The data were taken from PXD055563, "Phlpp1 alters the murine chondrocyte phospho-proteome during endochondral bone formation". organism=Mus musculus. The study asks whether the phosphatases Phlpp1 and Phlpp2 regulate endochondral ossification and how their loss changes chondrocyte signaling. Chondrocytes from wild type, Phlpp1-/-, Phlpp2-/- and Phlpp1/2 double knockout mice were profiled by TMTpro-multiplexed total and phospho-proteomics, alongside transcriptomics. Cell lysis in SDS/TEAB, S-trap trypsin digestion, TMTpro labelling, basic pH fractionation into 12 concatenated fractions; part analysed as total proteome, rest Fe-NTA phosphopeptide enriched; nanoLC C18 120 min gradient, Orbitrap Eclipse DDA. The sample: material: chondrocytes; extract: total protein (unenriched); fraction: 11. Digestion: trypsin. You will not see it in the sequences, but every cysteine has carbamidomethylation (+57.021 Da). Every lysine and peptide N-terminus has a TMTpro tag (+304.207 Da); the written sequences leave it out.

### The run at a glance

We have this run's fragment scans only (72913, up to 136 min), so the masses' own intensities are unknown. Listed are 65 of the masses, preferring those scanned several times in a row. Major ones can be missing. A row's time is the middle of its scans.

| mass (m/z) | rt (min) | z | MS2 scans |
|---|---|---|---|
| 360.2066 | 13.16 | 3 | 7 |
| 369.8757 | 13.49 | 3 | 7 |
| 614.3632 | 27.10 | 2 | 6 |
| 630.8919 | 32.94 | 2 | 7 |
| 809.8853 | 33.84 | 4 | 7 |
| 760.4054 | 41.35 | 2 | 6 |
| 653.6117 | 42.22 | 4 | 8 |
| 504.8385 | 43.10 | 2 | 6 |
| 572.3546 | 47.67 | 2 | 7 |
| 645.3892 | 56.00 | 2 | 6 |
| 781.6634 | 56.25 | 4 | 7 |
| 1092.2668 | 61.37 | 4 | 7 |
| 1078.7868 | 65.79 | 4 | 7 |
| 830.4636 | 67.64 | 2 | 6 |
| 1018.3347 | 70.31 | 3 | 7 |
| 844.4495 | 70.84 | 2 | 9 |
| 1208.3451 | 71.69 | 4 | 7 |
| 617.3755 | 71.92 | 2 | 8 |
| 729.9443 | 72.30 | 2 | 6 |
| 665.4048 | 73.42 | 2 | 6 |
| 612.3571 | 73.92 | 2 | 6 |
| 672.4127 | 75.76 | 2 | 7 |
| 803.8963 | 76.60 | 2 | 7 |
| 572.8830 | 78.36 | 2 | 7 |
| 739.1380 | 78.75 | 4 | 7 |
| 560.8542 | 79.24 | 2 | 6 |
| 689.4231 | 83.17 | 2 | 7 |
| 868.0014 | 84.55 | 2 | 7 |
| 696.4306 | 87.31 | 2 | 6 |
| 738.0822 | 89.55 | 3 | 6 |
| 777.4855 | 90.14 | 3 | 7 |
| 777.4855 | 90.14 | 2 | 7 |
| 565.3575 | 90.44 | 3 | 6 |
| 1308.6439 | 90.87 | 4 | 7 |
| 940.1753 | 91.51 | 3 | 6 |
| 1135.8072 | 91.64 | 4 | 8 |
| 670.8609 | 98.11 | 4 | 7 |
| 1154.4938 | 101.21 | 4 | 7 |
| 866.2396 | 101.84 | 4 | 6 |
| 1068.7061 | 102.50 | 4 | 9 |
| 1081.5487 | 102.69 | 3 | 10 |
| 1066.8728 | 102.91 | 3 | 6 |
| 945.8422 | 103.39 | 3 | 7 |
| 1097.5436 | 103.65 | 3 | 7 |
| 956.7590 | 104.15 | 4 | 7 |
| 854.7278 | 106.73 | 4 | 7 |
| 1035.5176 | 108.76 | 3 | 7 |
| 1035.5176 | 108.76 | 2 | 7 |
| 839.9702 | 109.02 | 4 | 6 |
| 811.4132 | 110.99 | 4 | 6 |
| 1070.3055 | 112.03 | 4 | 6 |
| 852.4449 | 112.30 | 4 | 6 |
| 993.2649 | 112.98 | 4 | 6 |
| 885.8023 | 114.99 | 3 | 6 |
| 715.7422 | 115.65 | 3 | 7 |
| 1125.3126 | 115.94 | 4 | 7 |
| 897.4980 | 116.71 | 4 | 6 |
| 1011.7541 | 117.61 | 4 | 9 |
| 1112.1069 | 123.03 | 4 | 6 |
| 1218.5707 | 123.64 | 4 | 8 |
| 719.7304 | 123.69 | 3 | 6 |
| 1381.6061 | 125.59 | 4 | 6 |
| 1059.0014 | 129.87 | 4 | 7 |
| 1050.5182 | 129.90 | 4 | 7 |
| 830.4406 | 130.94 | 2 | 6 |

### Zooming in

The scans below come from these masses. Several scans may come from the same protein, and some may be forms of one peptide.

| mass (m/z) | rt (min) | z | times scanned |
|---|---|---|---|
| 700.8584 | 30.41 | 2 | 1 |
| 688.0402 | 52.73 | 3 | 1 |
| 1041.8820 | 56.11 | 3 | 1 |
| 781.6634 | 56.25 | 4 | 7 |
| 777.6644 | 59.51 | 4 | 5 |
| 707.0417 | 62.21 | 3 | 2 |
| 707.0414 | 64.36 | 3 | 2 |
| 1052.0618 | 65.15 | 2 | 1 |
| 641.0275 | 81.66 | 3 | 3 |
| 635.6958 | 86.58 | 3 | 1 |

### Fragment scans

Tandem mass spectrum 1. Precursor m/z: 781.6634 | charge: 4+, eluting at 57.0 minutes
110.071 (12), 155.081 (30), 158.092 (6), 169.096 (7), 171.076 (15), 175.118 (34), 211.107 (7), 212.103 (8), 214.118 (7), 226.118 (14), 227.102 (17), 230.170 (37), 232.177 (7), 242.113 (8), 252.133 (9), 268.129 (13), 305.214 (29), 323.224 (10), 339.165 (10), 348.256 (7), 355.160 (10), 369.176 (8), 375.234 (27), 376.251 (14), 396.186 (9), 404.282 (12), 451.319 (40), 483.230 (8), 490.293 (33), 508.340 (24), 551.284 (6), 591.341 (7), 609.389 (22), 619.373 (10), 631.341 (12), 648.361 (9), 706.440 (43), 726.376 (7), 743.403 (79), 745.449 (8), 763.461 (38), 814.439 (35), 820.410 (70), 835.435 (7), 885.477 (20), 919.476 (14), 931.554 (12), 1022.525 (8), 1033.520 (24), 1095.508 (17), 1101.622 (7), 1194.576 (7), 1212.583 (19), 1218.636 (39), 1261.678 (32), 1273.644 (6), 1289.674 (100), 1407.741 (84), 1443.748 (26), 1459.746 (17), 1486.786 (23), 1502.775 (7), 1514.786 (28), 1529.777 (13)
Annotation: 451.319 y(1), 508.340 y(2), 609.389 y(3), 706.440 y(4), 763.461 y(5), 931.554 y(7), 1101.622 y(9), 1218.636 b(10), 1289.674 b(11), 1443.748 b(13), 1514.786 b(14), 745.449 y(5)-18, 1261.678 a(11), 1486.786 a(14), 226.118 int(GAP), 242.113 int(GAP[Oxidation]), 252.133 int(GPP), 268.129 int(P[Oxidation]GP), 339.165 int(PGAP[Oxidation]), 355.160 int(PGSP[Oxidation]), 396.186 int(PGAP[Oxidation]G), 305.214 cleaved tag
Potential peptides:
1) GDRGETGALGAPGAP[Oxidation]GPPGSP[Oxidation]GPAGPTGK: 0.15
2) GDRGETGALGAPGAPGPP[Oxidation]GSP[Oxidation]GPAGPTGK: 0.15
These differ only in where the modification sits.
From: Collagen alpha-1(II) chain (Col2a1, P28481), if the peptide is right

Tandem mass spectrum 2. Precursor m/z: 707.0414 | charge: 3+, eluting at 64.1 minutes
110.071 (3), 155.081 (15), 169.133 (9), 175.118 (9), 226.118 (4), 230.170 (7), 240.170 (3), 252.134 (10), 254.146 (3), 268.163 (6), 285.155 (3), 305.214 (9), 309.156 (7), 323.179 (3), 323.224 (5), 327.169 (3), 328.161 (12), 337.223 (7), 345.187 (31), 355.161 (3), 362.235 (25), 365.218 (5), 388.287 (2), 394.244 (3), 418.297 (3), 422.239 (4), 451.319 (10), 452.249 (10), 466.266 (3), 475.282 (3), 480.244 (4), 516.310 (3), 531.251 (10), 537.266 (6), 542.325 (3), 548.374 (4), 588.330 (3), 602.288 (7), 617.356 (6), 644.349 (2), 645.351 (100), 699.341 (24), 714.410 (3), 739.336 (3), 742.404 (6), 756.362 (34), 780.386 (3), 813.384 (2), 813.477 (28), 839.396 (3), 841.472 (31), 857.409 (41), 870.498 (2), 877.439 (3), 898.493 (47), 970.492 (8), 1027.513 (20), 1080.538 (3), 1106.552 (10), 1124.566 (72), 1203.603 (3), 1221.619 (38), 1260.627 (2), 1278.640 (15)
Annotation: 175.118 y(1), 345.187 y(3), 531.251 y(5), 602.288 y(6), 699.341 y(7), 756.362 y(8), 857.409 y(9), 970.492 y(10), 1027.513 y(11), 1124.566 y(12), 1221.619 y(13), 1278.640 y(14), 362.235 b(1), 475.282 b(2), 588.330 b(3), 645.351 b(4), 742.404 b(5), 841.472 b(6), 898.493 b(7), 328.161 y(3)-17, 739.336 y(8)-17, 839.396 y(9)-18, 1106.552 y(12)-18, 1203.603 y(13)-18, 1260.627 y(14)-18, 617.356 a(4), 714.410 a(5), 813.477 a(6), 870.498 a(7), 155.081 int(GP), 226.118 int(GPA), 252.134 int(GPP), 268.163 int(PGL), 309.156 int(GPPG), 355.161 int(PAGE), 365.218 int(PPGL), 466.266 int(PPGLT), 480.244 int(P[Oxidation]P[Oxidation]GPV), 537.266 int(P[Oxidation]P[Oxidation]GPVG), 305.214 cleaved tag
Potential peptides:
1) GP[Oxidation]P[Oxidation]GPVGPPGLTGPAGEP[Oxidation]GR: 0.75
From: Collagen alpha-1(II) chain (Col2a1, P28481), if the peptide is right

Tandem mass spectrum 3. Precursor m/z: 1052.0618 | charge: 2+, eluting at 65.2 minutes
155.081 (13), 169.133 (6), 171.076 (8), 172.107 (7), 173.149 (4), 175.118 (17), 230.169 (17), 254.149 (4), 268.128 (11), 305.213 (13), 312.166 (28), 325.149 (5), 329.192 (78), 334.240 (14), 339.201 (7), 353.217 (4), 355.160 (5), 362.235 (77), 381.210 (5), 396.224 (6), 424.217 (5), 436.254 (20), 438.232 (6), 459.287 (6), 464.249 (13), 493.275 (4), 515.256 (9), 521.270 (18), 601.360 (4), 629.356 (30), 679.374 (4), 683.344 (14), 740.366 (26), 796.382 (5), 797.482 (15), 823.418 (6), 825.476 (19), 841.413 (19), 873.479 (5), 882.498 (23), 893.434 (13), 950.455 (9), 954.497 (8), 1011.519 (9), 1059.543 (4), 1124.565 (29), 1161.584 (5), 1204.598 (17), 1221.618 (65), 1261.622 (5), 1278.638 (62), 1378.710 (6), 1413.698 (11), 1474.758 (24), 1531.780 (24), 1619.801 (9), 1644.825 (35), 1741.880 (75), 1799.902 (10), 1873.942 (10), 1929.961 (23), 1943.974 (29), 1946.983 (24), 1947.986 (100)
Annotation: 175.118 y(1), 329.192 y(3), 515.256 y(5), 683.344 y(7), 740.366 y(8), 841.413 y(9), 954.497 y(10), 1011.519 y(11), 1124.565 y(12), 1221.618 y(13), 1278.638 y(14), 1474.758 y(16), 1531.780 y(17), 1644.825 y(18), 1741.880 y(19), 362.235 b(1), 459.287 b(2), 629.356 b(4), 825.476 b(6), 882.498 b(7), 312.166 y(3)-17, 1204.598 y(13)-17, 1261.622 y(14)-17, 334.240 a(1), 601.360 a(4), 797.482 a(6), 155.081 int(GP), 171.076 int(P[Oxidation]G), 254.149 int(GPV), 268.128 int(PP[Oxidation]G), 325.149 int(GPP[Oxidation]G), 355.160 int(PAGE), 381.210 int(PP[Oxidation]GL), 424.217 int(P[Oxidation]GPVG), 464.249 int(PP[Oxidation]GPV), 521.270 int(PP[Oxidation]GPVG), 305.213 cleaved tag
Potential peptides:
1) GPP[Oxidation]GPVGPP[Oxidation]GLTGPAGEPGR: 0.90
From: Collagen alpha-1(II) chain (Col2a1, P28481)

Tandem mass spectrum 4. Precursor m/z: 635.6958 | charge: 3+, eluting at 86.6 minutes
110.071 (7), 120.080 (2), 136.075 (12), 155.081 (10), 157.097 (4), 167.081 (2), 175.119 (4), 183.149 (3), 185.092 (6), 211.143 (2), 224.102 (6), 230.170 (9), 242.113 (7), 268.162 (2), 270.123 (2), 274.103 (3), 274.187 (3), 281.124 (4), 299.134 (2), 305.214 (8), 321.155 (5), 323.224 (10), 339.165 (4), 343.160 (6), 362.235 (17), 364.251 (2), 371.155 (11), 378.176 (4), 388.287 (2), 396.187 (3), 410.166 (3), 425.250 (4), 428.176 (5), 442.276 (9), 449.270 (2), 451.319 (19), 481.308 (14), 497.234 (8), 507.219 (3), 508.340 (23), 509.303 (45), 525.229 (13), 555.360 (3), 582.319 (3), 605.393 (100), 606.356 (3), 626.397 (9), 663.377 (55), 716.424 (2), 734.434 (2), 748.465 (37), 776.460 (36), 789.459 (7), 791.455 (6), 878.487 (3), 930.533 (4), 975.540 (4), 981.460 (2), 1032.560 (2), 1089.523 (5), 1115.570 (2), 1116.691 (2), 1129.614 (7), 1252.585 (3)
Annotation: 451.319 y(1), 508.340 y(2), 605.393 y(3), 734.434 y(4), 791.455 y(5), 878.487 y(6), 975.540 y(7), 1032.560 y(8), 1129.614 y(9), 362.235 b(1), 509.303 b(2), 606.356 b(3), 663.377 b(4), 776.460 b(5), 930.533 b(7), 716.424 y(4)-18, 481.308 a(2), 748.465 a(5), 155.081 int(PG), 157.097 int(PS-28), 167.081 int(PS-18), 183.149 int(LP-28), 185.092 int(PS), 211.143 int(LP), 224.102 int(GPS-18), 242.113 int(GPS), 268.162 int(PGL), 274.103 int(SGE), 299.134 int(GPSG), 339.165 int(PGPS), 371.155 int(PSGE), 396.187 int(PGPSG), 525.229 int(PGPSGE), 120.080 immonium F, 305.214 cleaved tag
Potential peptides:
1) GFPGLPGPSGEPGK: 0.99
From: Collagen alpha-1(II) chain (Col2a1, P28481) (or a close relative)

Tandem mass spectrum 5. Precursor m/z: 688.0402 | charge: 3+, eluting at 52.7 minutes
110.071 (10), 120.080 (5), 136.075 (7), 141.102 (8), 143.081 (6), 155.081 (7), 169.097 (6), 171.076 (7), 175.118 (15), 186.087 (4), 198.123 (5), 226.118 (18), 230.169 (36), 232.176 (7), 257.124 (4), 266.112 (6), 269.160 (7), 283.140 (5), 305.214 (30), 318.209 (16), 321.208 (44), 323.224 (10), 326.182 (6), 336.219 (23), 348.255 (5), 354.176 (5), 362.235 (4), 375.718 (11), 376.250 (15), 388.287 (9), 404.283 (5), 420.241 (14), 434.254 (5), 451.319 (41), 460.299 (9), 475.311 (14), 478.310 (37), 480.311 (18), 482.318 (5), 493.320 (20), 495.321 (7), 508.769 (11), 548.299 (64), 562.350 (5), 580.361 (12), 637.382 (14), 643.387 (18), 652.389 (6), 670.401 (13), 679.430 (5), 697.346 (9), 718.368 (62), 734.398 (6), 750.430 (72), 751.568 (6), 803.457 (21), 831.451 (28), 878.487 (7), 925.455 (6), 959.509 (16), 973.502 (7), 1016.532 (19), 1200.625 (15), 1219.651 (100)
Annotation: 451.319 y(1), 580.361 y(2), 637.382 y(3), 750.430 y(4), 375.718 y(4)(2+), 878.487 y(6), 376.250 b(1), 548.299 b(3), 718.368 b(5), 831.451 b(6), 959.509 b(7), 1016.532 b(8), 562.350 y(2)-18, 803.457 y(5)-18, 348.255 a(1), 226.118 int(GPA), 283.140 int(QGP), 354.176 int(QGPA), 305.214 cleaved tag
Potential peptides:
1) AGDP[Oxidation]GLQGPAGAP[Oxidation]GEK: 0.75
From: Collagen alpha-1(II) chain (Col2a1, P28481), if the peptide is right

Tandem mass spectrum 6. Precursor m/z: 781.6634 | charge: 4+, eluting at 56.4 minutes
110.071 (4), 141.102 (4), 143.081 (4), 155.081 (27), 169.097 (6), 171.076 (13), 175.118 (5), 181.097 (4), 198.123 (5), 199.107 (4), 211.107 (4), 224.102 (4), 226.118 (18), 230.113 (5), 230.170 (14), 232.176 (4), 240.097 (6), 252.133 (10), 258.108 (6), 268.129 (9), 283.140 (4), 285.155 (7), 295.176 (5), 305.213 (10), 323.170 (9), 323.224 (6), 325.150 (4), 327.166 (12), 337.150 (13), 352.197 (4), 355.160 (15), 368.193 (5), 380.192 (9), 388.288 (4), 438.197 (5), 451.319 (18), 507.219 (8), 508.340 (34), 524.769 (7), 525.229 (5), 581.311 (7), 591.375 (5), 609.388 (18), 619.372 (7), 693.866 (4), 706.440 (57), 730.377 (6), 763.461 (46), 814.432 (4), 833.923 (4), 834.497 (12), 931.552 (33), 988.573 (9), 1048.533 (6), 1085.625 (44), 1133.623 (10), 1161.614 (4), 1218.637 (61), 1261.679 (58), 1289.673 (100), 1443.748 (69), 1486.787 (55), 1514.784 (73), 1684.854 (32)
Annotation: 451.319 y(1), 508.340 y(2), 609.388 y(3), 706.440 y(4), 763.461 y(5), 834.497 y(6), 931.552 y(7), 988.573 y(8), 1085.625 y(9), 1048.533 b(8), 524.769 b(8)(2+), 1161.614 b(9), 581.311 b(9)(2+), 1218.637 b(10), 1289.673 b(11), 693.866 b(12)(2+), 1443.748 b(13), 1514.784 b(14), 1684.854 b(16), 591.375 y(3)-18, 833.923 b(16)-18(2+), 1133.623 a(9), 1261.679 a(11), 1486.787 a(14), 141.102 int(AP-28), 143.081 int(P[Oxidation]G-28), 155.081 int(PG), 169.097 int(AP), 171.076 int(P[Oxidation]G), 181.097 int(PT-18), 199.107 int(PT), 211.107 int(PP[Oxidation]), 226.118 int(GAP), 230.113 int(TGA), 240.097 int(P[Oxidation]GS-18), 252.133 int(PGP), 258.108 int(P[Oxidation]GS), 268.129 int(P[Oxidation]GP), 283.140 int(GAPG), 323.170 int(PGPA), 325.150 int(GPP[Oxidation]G), 327.166 int(AGPT), 355.160 int(PP[Oxidation]GS), 380.192 int(PGPAG), 438.197 int(P[Oxidation]GPP[Oxidation]G), 525.229 int(P[Oxidation]GPP[Oxidation]GS), 305.213 cleaved tag
Potential peptides:
1) GDRGETGALGAPGAP[Oxidation]GPP[Oxidation]GSPGPAGPTGK: 0.60
2) GDRGETGALGAP[Oxidation]GAPGPP[Oxidation]GSPGPAGPTGK: 0.05
These differ only in where the modification sits.
From: Collagen alpha-1(II) chain (Col2a1, P28481), if the peptide is right

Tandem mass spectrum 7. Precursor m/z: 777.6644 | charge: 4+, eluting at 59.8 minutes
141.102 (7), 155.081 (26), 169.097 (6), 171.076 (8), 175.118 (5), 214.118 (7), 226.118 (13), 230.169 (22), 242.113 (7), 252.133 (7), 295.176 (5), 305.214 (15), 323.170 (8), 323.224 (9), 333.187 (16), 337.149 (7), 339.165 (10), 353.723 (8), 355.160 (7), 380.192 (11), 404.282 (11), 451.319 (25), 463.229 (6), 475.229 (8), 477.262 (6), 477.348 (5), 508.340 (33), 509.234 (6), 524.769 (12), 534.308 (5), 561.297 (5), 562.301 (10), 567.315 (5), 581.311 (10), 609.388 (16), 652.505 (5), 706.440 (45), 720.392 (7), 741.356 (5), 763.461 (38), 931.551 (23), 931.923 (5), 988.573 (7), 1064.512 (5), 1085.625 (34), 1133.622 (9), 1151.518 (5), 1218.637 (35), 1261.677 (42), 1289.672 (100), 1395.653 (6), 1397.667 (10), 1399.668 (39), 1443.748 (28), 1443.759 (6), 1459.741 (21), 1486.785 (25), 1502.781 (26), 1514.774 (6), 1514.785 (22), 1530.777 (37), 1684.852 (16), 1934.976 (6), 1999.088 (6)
Annotation: 451.319 y(1), 508.340 y(2), 609.388 y(3), 706.440 y(4), 353.723 y(4)(2+), 763.461 y(5), 931.551 y(7), 988.573 y(8), 1085.625 y(9), 477.262 b(2), 524.769 b(8)(2+), 581.311 b(9)(2+), 1218.637 b(10), 1289.672 b(11), 1443.748 b(13), 1514.785 b(14), 1684.852 b(16), 534.308 y(9)-18(2+), 1261.677 a(11), 1486.785 a(14), 141.102 int(AP-28), 155.081 int(PG), 169.097 int(AP), 171.076 int(P[Oxidation]G), 226.118 int(GAP), 242.113 int(GAP[Oxidation]), 252.133 int(GPP), 323.170 int(PGPA), 339.165 int(PGAP[Oxidation]), 380.192 int(PGPAG), 509.234 int(P[Oxidation]GPPGS), 305.214 cleaved tag
Potential peptides:
1) GDRGETGALGAPGAP[Oxidation]GPPGSPGPAGPTGK: 0.25
2) GDRGETGALGAPGAPGPP[Oxidation]GSPGPAGPTGK: 0.20
3) GDRGETGALGAP[Oxidation]GAPGPPGSPGPAGPTGK: 0.20
These differ only in where the modification sits.
From: Collagen alpha-1(II) chain (Col2a1, P28481), if the peptide is right

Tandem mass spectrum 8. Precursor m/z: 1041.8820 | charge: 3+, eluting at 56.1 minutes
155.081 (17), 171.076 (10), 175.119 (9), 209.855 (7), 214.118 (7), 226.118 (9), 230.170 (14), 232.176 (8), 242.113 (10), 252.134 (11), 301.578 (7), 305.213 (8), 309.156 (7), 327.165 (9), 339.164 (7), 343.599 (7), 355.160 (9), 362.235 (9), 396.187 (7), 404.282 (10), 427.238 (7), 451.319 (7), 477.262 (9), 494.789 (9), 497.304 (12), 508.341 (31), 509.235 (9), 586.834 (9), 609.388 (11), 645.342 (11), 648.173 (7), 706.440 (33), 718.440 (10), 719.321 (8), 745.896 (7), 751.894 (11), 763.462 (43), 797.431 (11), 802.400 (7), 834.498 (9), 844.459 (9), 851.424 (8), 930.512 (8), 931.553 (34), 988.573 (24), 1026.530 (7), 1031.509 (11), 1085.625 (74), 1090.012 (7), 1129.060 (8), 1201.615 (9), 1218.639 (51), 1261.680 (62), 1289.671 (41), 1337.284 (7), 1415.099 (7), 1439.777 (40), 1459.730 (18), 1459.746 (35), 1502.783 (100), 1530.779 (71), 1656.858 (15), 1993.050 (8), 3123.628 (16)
Annotation: 451.319 y(1), 508.341 y(2), 609.388 y(3), 706.440 y(4), 763.462 y(5), 834.498 y(6), 931.553 y(7), 988.573 y(8), 494.789 y(8)(2+), 1085.625 y(9), 586.834 y(10)(2+), 1439.777 y(13), 797.431 y(15)(2+), 362.235 b(1), 477.262 b(2), 1218.639 b(10), 1289.671 b(11), 645.342 b(11)(2+), 1459.746 b(13), 1530.779 b(14), 802.400 b(5)-17, 1031.509 b(8)-17, 1201.615 b(10)-17, 1261.680 a(11), 1502.783 a(14), 3123.628 p, 155.081 int(PG), 171.076 int(P[Oxidation]G), 226.118 int(GAP), 242.113 int(GAP[Oxidation]), 252.134 int(PGP), 327.165 int(AGPT), 339.164 int(P[Oxidation]GAP), 355.160 int(PP[Oxidation]GS), 396.187 int(P[Oxidation]GAPG), 509.235 int(PGPP[Oxidation]GS), 305.213 cleaved tag
Potential peptides:
1) GDRGETGALGAP[Oxidation]GAPGPP[Oxidation]GSPGPAGPTGK: 0.55
2) GDRGETGALGAP[Oxidation]GAP[Oxidation]GPPGSPGPAGPTGK: 0.15
These differ only in where the modification sits.
From: Collagen alpha-1(II) chain (Col2a1, P28481), if the peptide is right

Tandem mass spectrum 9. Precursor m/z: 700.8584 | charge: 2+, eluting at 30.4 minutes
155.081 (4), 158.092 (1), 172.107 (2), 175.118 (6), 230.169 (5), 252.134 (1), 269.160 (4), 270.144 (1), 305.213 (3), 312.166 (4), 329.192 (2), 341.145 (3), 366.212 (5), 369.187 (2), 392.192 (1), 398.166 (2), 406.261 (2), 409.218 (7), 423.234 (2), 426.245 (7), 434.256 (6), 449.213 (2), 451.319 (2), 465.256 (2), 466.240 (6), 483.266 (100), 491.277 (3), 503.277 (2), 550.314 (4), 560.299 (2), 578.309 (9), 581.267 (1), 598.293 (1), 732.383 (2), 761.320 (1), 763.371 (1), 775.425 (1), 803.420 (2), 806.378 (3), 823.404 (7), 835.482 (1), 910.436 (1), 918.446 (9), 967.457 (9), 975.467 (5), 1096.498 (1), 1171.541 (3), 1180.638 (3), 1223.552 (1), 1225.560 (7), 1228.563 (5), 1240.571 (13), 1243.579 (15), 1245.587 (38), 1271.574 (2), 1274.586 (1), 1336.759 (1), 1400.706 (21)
Annotation: 175.118 y(1), 329.192 y(3), 426.245 y(4), 483.266 y(5), 598.293 y(6), 823.404 y(9), 910.436 y(10), 967.457 y(11), 434.256 b(1), 491.277 b(2), 578.309 b(3), 732.383 b(5), 803.420 b(6), 918.446 b(7), 975.467 b(8), 158.092 y(1)-17, 312.166 y(3)-17, 409.218 y(4)-17, 466.240 y(5)-17, 581.267 y(6)-17, 806.378 y(9)-17, 560.299 b(3)-18, 406.261 a(1), 550.314 a(3), 775.425 a(6), 1400.706 p, 155.081 int(PG), 252.134 int(GPP), 341.145 int(PGAD), 398.166 int(PGADG), 305.213 cleaved tag
Potential peptides:
1) EGSPGADGPPGR: 0.99
From: Collagen alpha-1(II) chain (Col2a1, P28481)

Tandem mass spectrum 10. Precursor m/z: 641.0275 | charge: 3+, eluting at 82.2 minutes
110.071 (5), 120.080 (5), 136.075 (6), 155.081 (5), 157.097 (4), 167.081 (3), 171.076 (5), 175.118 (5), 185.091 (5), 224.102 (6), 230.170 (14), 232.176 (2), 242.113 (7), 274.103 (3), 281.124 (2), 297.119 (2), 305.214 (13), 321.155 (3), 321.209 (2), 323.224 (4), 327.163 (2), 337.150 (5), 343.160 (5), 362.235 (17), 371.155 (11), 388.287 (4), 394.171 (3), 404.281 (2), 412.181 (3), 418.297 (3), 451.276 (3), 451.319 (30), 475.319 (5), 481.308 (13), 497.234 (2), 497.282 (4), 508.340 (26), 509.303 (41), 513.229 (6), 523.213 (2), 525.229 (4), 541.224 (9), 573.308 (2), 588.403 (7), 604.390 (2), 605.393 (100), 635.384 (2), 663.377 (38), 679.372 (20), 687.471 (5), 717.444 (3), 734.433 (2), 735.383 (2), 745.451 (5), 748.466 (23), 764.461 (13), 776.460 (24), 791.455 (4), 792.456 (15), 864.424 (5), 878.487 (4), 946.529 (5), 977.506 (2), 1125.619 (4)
Compared with scan 4, the neutral mass is about 16.00 Da heavier. Shared peaks include scan 4's b(4), b(5), y(1), y(2), y(3), y(4), y(5) and y(6). Moved by the same mass: scan 4's b(7) to 946.529.
Annotation: 451.319 y(1), 508.340 y(2), 605.393 y(3), 734.433 y(4), 791.455 y(5), 878.487 y(6), 573.308 y(9)(2+), 362.235 b(1), 509.303 b(2), 663.377 b(4), 776.460 b(5), 946.529 b(7), 481.308 a(2), 635.384 a(4), 748.466 a(5), 155.081 int(PG), 157.097 int(PS-28), 167.081 int(PS-18), 171.076 int(P[Oxidation]G), 185.091 int(PS), 224.102 int(GPS-18), 242.113 int(GPS), 274.103 int(SGE), 371.155 int(PSGE), 412.181 int(P[Oxidation]GPSG), 525.229 int(PSGEPG), 541.224 int(P[Oxidation]GPSGE), 120.080 immonium F, 305.214 cleaved tag
Potential peptides:
1) GFPGLP[Oxidation]GPSGEPGK: 0.65
2) GFP[Oxidation]GLPGPSGEPGK: 0.05
These differ only in where the modification sits.
From: Collagen alpha-1(II) chain (Col2a1, P28481) (or a close relative), if the peptide is right

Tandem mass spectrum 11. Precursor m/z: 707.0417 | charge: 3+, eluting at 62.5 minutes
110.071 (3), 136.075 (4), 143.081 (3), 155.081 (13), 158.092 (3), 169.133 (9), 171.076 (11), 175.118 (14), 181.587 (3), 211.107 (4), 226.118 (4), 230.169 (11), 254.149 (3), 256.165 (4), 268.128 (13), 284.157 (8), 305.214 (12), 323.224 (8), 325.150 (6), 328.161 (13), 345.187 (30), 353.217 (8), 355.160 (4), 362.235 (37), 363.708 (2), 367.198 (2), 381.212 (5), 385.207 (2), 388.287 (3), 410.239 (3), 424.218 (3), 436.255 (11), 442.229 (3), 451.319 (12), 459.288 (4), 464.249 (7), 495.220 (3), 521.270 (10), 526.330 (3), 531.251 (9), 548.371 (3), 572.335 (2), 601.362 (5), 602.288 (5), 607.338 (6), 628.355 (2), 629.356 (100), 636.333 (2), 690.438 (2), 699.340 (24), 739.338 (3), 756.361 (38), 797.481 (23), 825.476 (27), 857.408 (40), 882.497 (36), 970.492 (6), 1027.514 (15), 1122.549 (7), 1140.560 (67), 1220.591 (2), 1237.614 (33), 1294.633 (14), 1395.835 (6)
Compared with scan 3, this peptide measures about 15.99 Da heavier. Shared peaks include scan 3's b(1), b(2), b(4), b(6), b(7) and y(1). Moved by the same mass: scan 3's y(3) to 345.187, y(5) to 531.251, y(7) to 699.340, y(8) to 756.361, y(9) to 857.408.
Annotation: 175.118 y(1), 345.187 y(3), 531.251 y(5), 602.288 y(6), 699.340 y(7), 756.361 y(8), 857.408 y(9), 970.492 y(10), 1027.514 y(11), 1140.560 y(12), 1237.614 y(13), 1294.633 y(14), 362.235 b(1), 459.288 b(2), 572.335 b(3), 629.356 b(4), 825.476 b(6), 882.497 b(7), 158.092 y(1)-17, 328.161 y(3)-17, 739.338 y(8)-17, 1122.549 y(12)-18, 1220.591 y(13)-17, 601.362 a(4), 797.481 a(6), 143.081 int(P[Oxidation]G-28), 155.081 int(GP), 171.076 int(P[Oxidation]G), 211.107 int(PP[Oxidation]), 226.118 int(GPA), 254.149 int(GPV), 268.128 int(PP[Oxidation]G), 284.157 int(P[Oxidation]GL), 325.150 int(GPP[Oxidation]G), 355.160 int(PAGE), 367.198 int(P[Oxidation]GPV), 381.212 int(PP[Oxidation]GL), 385.207 int(P[Oxidation]GLT), 424.218 int(P[Oxidation]GPVG), 442.229 int(P[Oxidation]GLTG), 464.249 int(PP[Oxidation]GPV), 521.270 int(PP[Oxidation]GPVG), 305.214 cleaved tag
Potential peptides:
1) GPP[Oxidation]GPVGPP[Oxidation]GLTGPAGEP[Oxidation]GR: 0.75
From: Collagen alpha-1(II) chain (Col2a1, P28481), if the peptide is right

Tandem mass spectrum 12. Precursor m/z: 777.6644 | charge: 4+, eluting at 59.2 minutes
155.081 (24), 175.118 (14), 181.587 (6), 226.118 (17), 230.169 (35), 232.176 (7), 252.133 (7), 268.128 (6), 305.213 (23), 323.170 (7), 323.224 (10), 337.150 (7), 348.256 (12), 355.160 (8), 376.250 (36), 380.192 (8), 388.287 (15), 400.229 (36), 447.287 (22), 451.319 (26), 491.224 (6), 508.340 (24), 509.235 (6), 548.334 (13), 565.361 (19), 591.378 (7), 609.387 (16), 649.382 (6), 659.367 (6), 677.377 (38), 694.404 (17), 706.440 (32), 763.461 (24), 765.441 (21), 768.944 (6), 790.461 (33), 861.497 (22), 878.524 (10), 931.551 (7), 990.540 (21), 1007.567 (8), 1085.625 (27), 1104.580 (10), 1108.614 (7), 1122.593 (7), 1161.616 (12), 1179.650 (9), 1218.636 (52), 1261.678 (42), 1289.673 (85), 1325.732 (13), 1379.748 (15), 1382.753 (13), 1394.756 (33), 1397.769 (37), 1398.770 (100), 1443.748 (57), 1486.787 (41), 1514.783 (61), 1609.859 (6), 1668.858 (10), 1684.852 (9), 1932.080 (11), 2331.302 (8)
Annotation: 451.319 y(1), 508.340 y(2), 609.387 y(3), 706.440 y(4), 763.461 y(5), 931.551 y(7), 1085.625 y(9), 1161.616 b(9), 1218.636 b(10), 1289.673 b(11), 1443.748 b(13), 1514.783 b(14), 1668.858 b(16), 591.378 y(3)-18, 1261.678 a(11), 1486.787 a(14), 226.118 int(GAP), 252.133 int(PGP), 268.128 int(GPP[Oxidation]), 323.170 int(PGAP), 355.160 int(PP[Oxidation]GS), 380.192 int(PGAPG), 509.235 int(PGPP[Oxidation]GS), 305.213 cleaved tag
Potential peptides:
1) GDRGETGALGAPGAPGPP[Oxidation]GSPGPAGPTGK: 0.20
2) GDRGETGALGAPGAP[Oxidation]GPPGSPGPAGPTGK: 0.20
These differ only in where the modification sits.
From: Collagen alpha-1(II) chain (Col2a1, P28481), if the peptide is right

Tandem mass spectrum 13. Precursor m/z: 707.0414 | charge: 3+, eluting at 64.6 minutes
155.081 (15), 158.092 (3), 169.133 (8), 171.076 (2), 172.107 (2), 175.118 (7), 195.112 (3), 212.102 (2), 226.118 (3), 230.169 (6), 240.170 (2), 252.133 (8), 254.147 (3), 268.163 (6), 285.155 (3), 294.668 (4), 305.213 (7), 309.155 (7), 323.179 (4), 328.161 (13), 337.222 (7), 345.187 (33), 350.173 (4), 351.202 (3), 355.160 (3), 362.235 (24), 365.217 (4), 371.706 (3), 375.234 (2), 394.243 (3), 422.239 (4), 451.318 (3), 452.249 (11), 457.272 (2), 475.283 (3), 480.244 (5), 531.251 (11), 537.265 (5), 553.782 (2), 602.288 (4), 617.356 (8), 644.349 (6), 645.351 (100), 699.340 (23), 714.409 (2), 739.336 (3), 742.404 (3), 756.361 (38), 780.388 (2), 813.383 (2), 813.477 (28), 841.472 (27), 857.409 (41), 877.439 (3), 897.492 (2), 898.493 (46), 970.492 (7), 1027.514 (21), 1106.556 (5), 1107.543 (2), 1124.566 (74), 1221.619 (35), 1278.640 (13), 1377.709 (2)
Relative to scan 3, the neutral mass is about 15.99 Da heavier. Recurring here: scan 3's b(1), y(1), y(12), y(13) and y(14). Moved by the same mass: that scan's b(2) to 475.283, b(4) to 645.351, b(6) to 841.472, b(7) to 898.493, y(3) to 345.187.
Annotation: 175.118 y(1), 345.187 y(3), 531.251 y(5), 602.288 y(6), 699.340 y(7), 350.173 y(7)(2+), 756.361 y(8), 857.409 y(9), 970.492 y(10), 1027.514 y(11), 1124.566 y(12), 1221.619 y(13), 1278.640 y(14), 1377.709 y(15), 362.235 b(1), 475.283 b(2), 645.351 b(4), 742.404 b(5), 841.472 b(6), 898.493 b(7), 158.092 y(1)-17, 328.161 y(3)-17, 739.336 y(8)-17, 1106.556 y(12)-18, 1107.543 y(12)-17, 553.782 y(12)-18(2+), 457.272 b(2)-18, 617.356 a(4), 714.409 a(5), 813.477 a(6), 155.081 int(GP), 171.076 int(P[Oxidation]G), 195.112 int(PP), 226.118 int(GPA), 252.133 int(GPP), 254.147 int(GPV), 268.163 int(PGL), 309.155 int(GPPG), 351.202 int(PVGP), 355.160 int(PAGE), 365.217 int(PPGL), 480.244 int(P[Oxidation]P[Oxidation]GPV), 537.265 int(P[Oxidation]P[Oxidation]GPVG), 305.213 cleaved tag
Potential peptides:
1) GP[Oxidation]P[Oxidation]GPVGPPGLTGPAGEP[Oxidation]GR: 0.75
From: Collagen alpha-1(II) chain (Col2a1, P28481), if the peptide is right

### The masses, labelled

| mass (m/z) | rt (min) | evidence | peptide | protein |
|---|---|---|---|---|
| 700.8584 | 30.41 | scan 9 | EGSPGADGPPGR | Col2a1 |
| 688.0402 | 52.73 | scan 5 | AGDP[Oxidation]GLQGPAGAP[Oxidation]GEK (uncertain) | Col2a1, if the peptide is right |
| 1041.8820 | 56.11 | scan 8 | GDRGETGALGAP[Oxidation]GAPGPP[Oxidation]GSPGPAGPTGK (uncertain) | Col2a1, if the peptide is right |
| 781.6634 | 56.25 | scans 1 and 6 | GDRGETGALGAPGAP[Oxidation]GPP[Oxidation]GSPGPAGPTGK (uncertain) | Col2a1, if the peptide is right |
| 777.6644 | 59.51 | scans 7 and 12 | GDRGETGALGAPGAP[Oxidation]GPPGSPGPAGPTGK (only a guess) | Col2a1, if the peptide is right |
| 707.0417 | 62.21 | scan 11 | GPP[Oxidation]GPVGPP[Oxidation]GLTGPAGEP[Oxidation]GR (uncertain) | Col2a1, if the peptide is right |
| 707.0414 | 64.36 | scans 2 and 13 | GP[Oxidation]P[Oxidation]GPVGPPGLTGPAGEP[Oxidation]GR (uncertain) | Col2a1, if the peptide is right |
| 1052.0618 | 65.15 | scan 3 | GPP[Oxidation]GPVGPP[Oxidation]GLTGPAGEPGR | Col2a1 |
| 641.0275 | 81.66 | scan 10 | GFPGLP[Oxidation]GPSGEPGK (uncertain) | Col2a1 (or a close relative), if the peptide is right |
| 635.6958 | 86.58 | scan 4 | GFPGLPGPSGEPGK | Col2a1 (or a close relative) |

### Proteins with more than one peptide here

- Scans 3, 4 and 9: 3 peptides of Collagen alpha-1(II) chain (Col2a1, P28481). These scans cover residues 993-1006 and 1017-1048 of its 1487 residues. 1 of the peptides could also come from a close relative. Scans 1, 2, 5, 6, 7, 8, 10, 11, 12 and 13 may belong here too.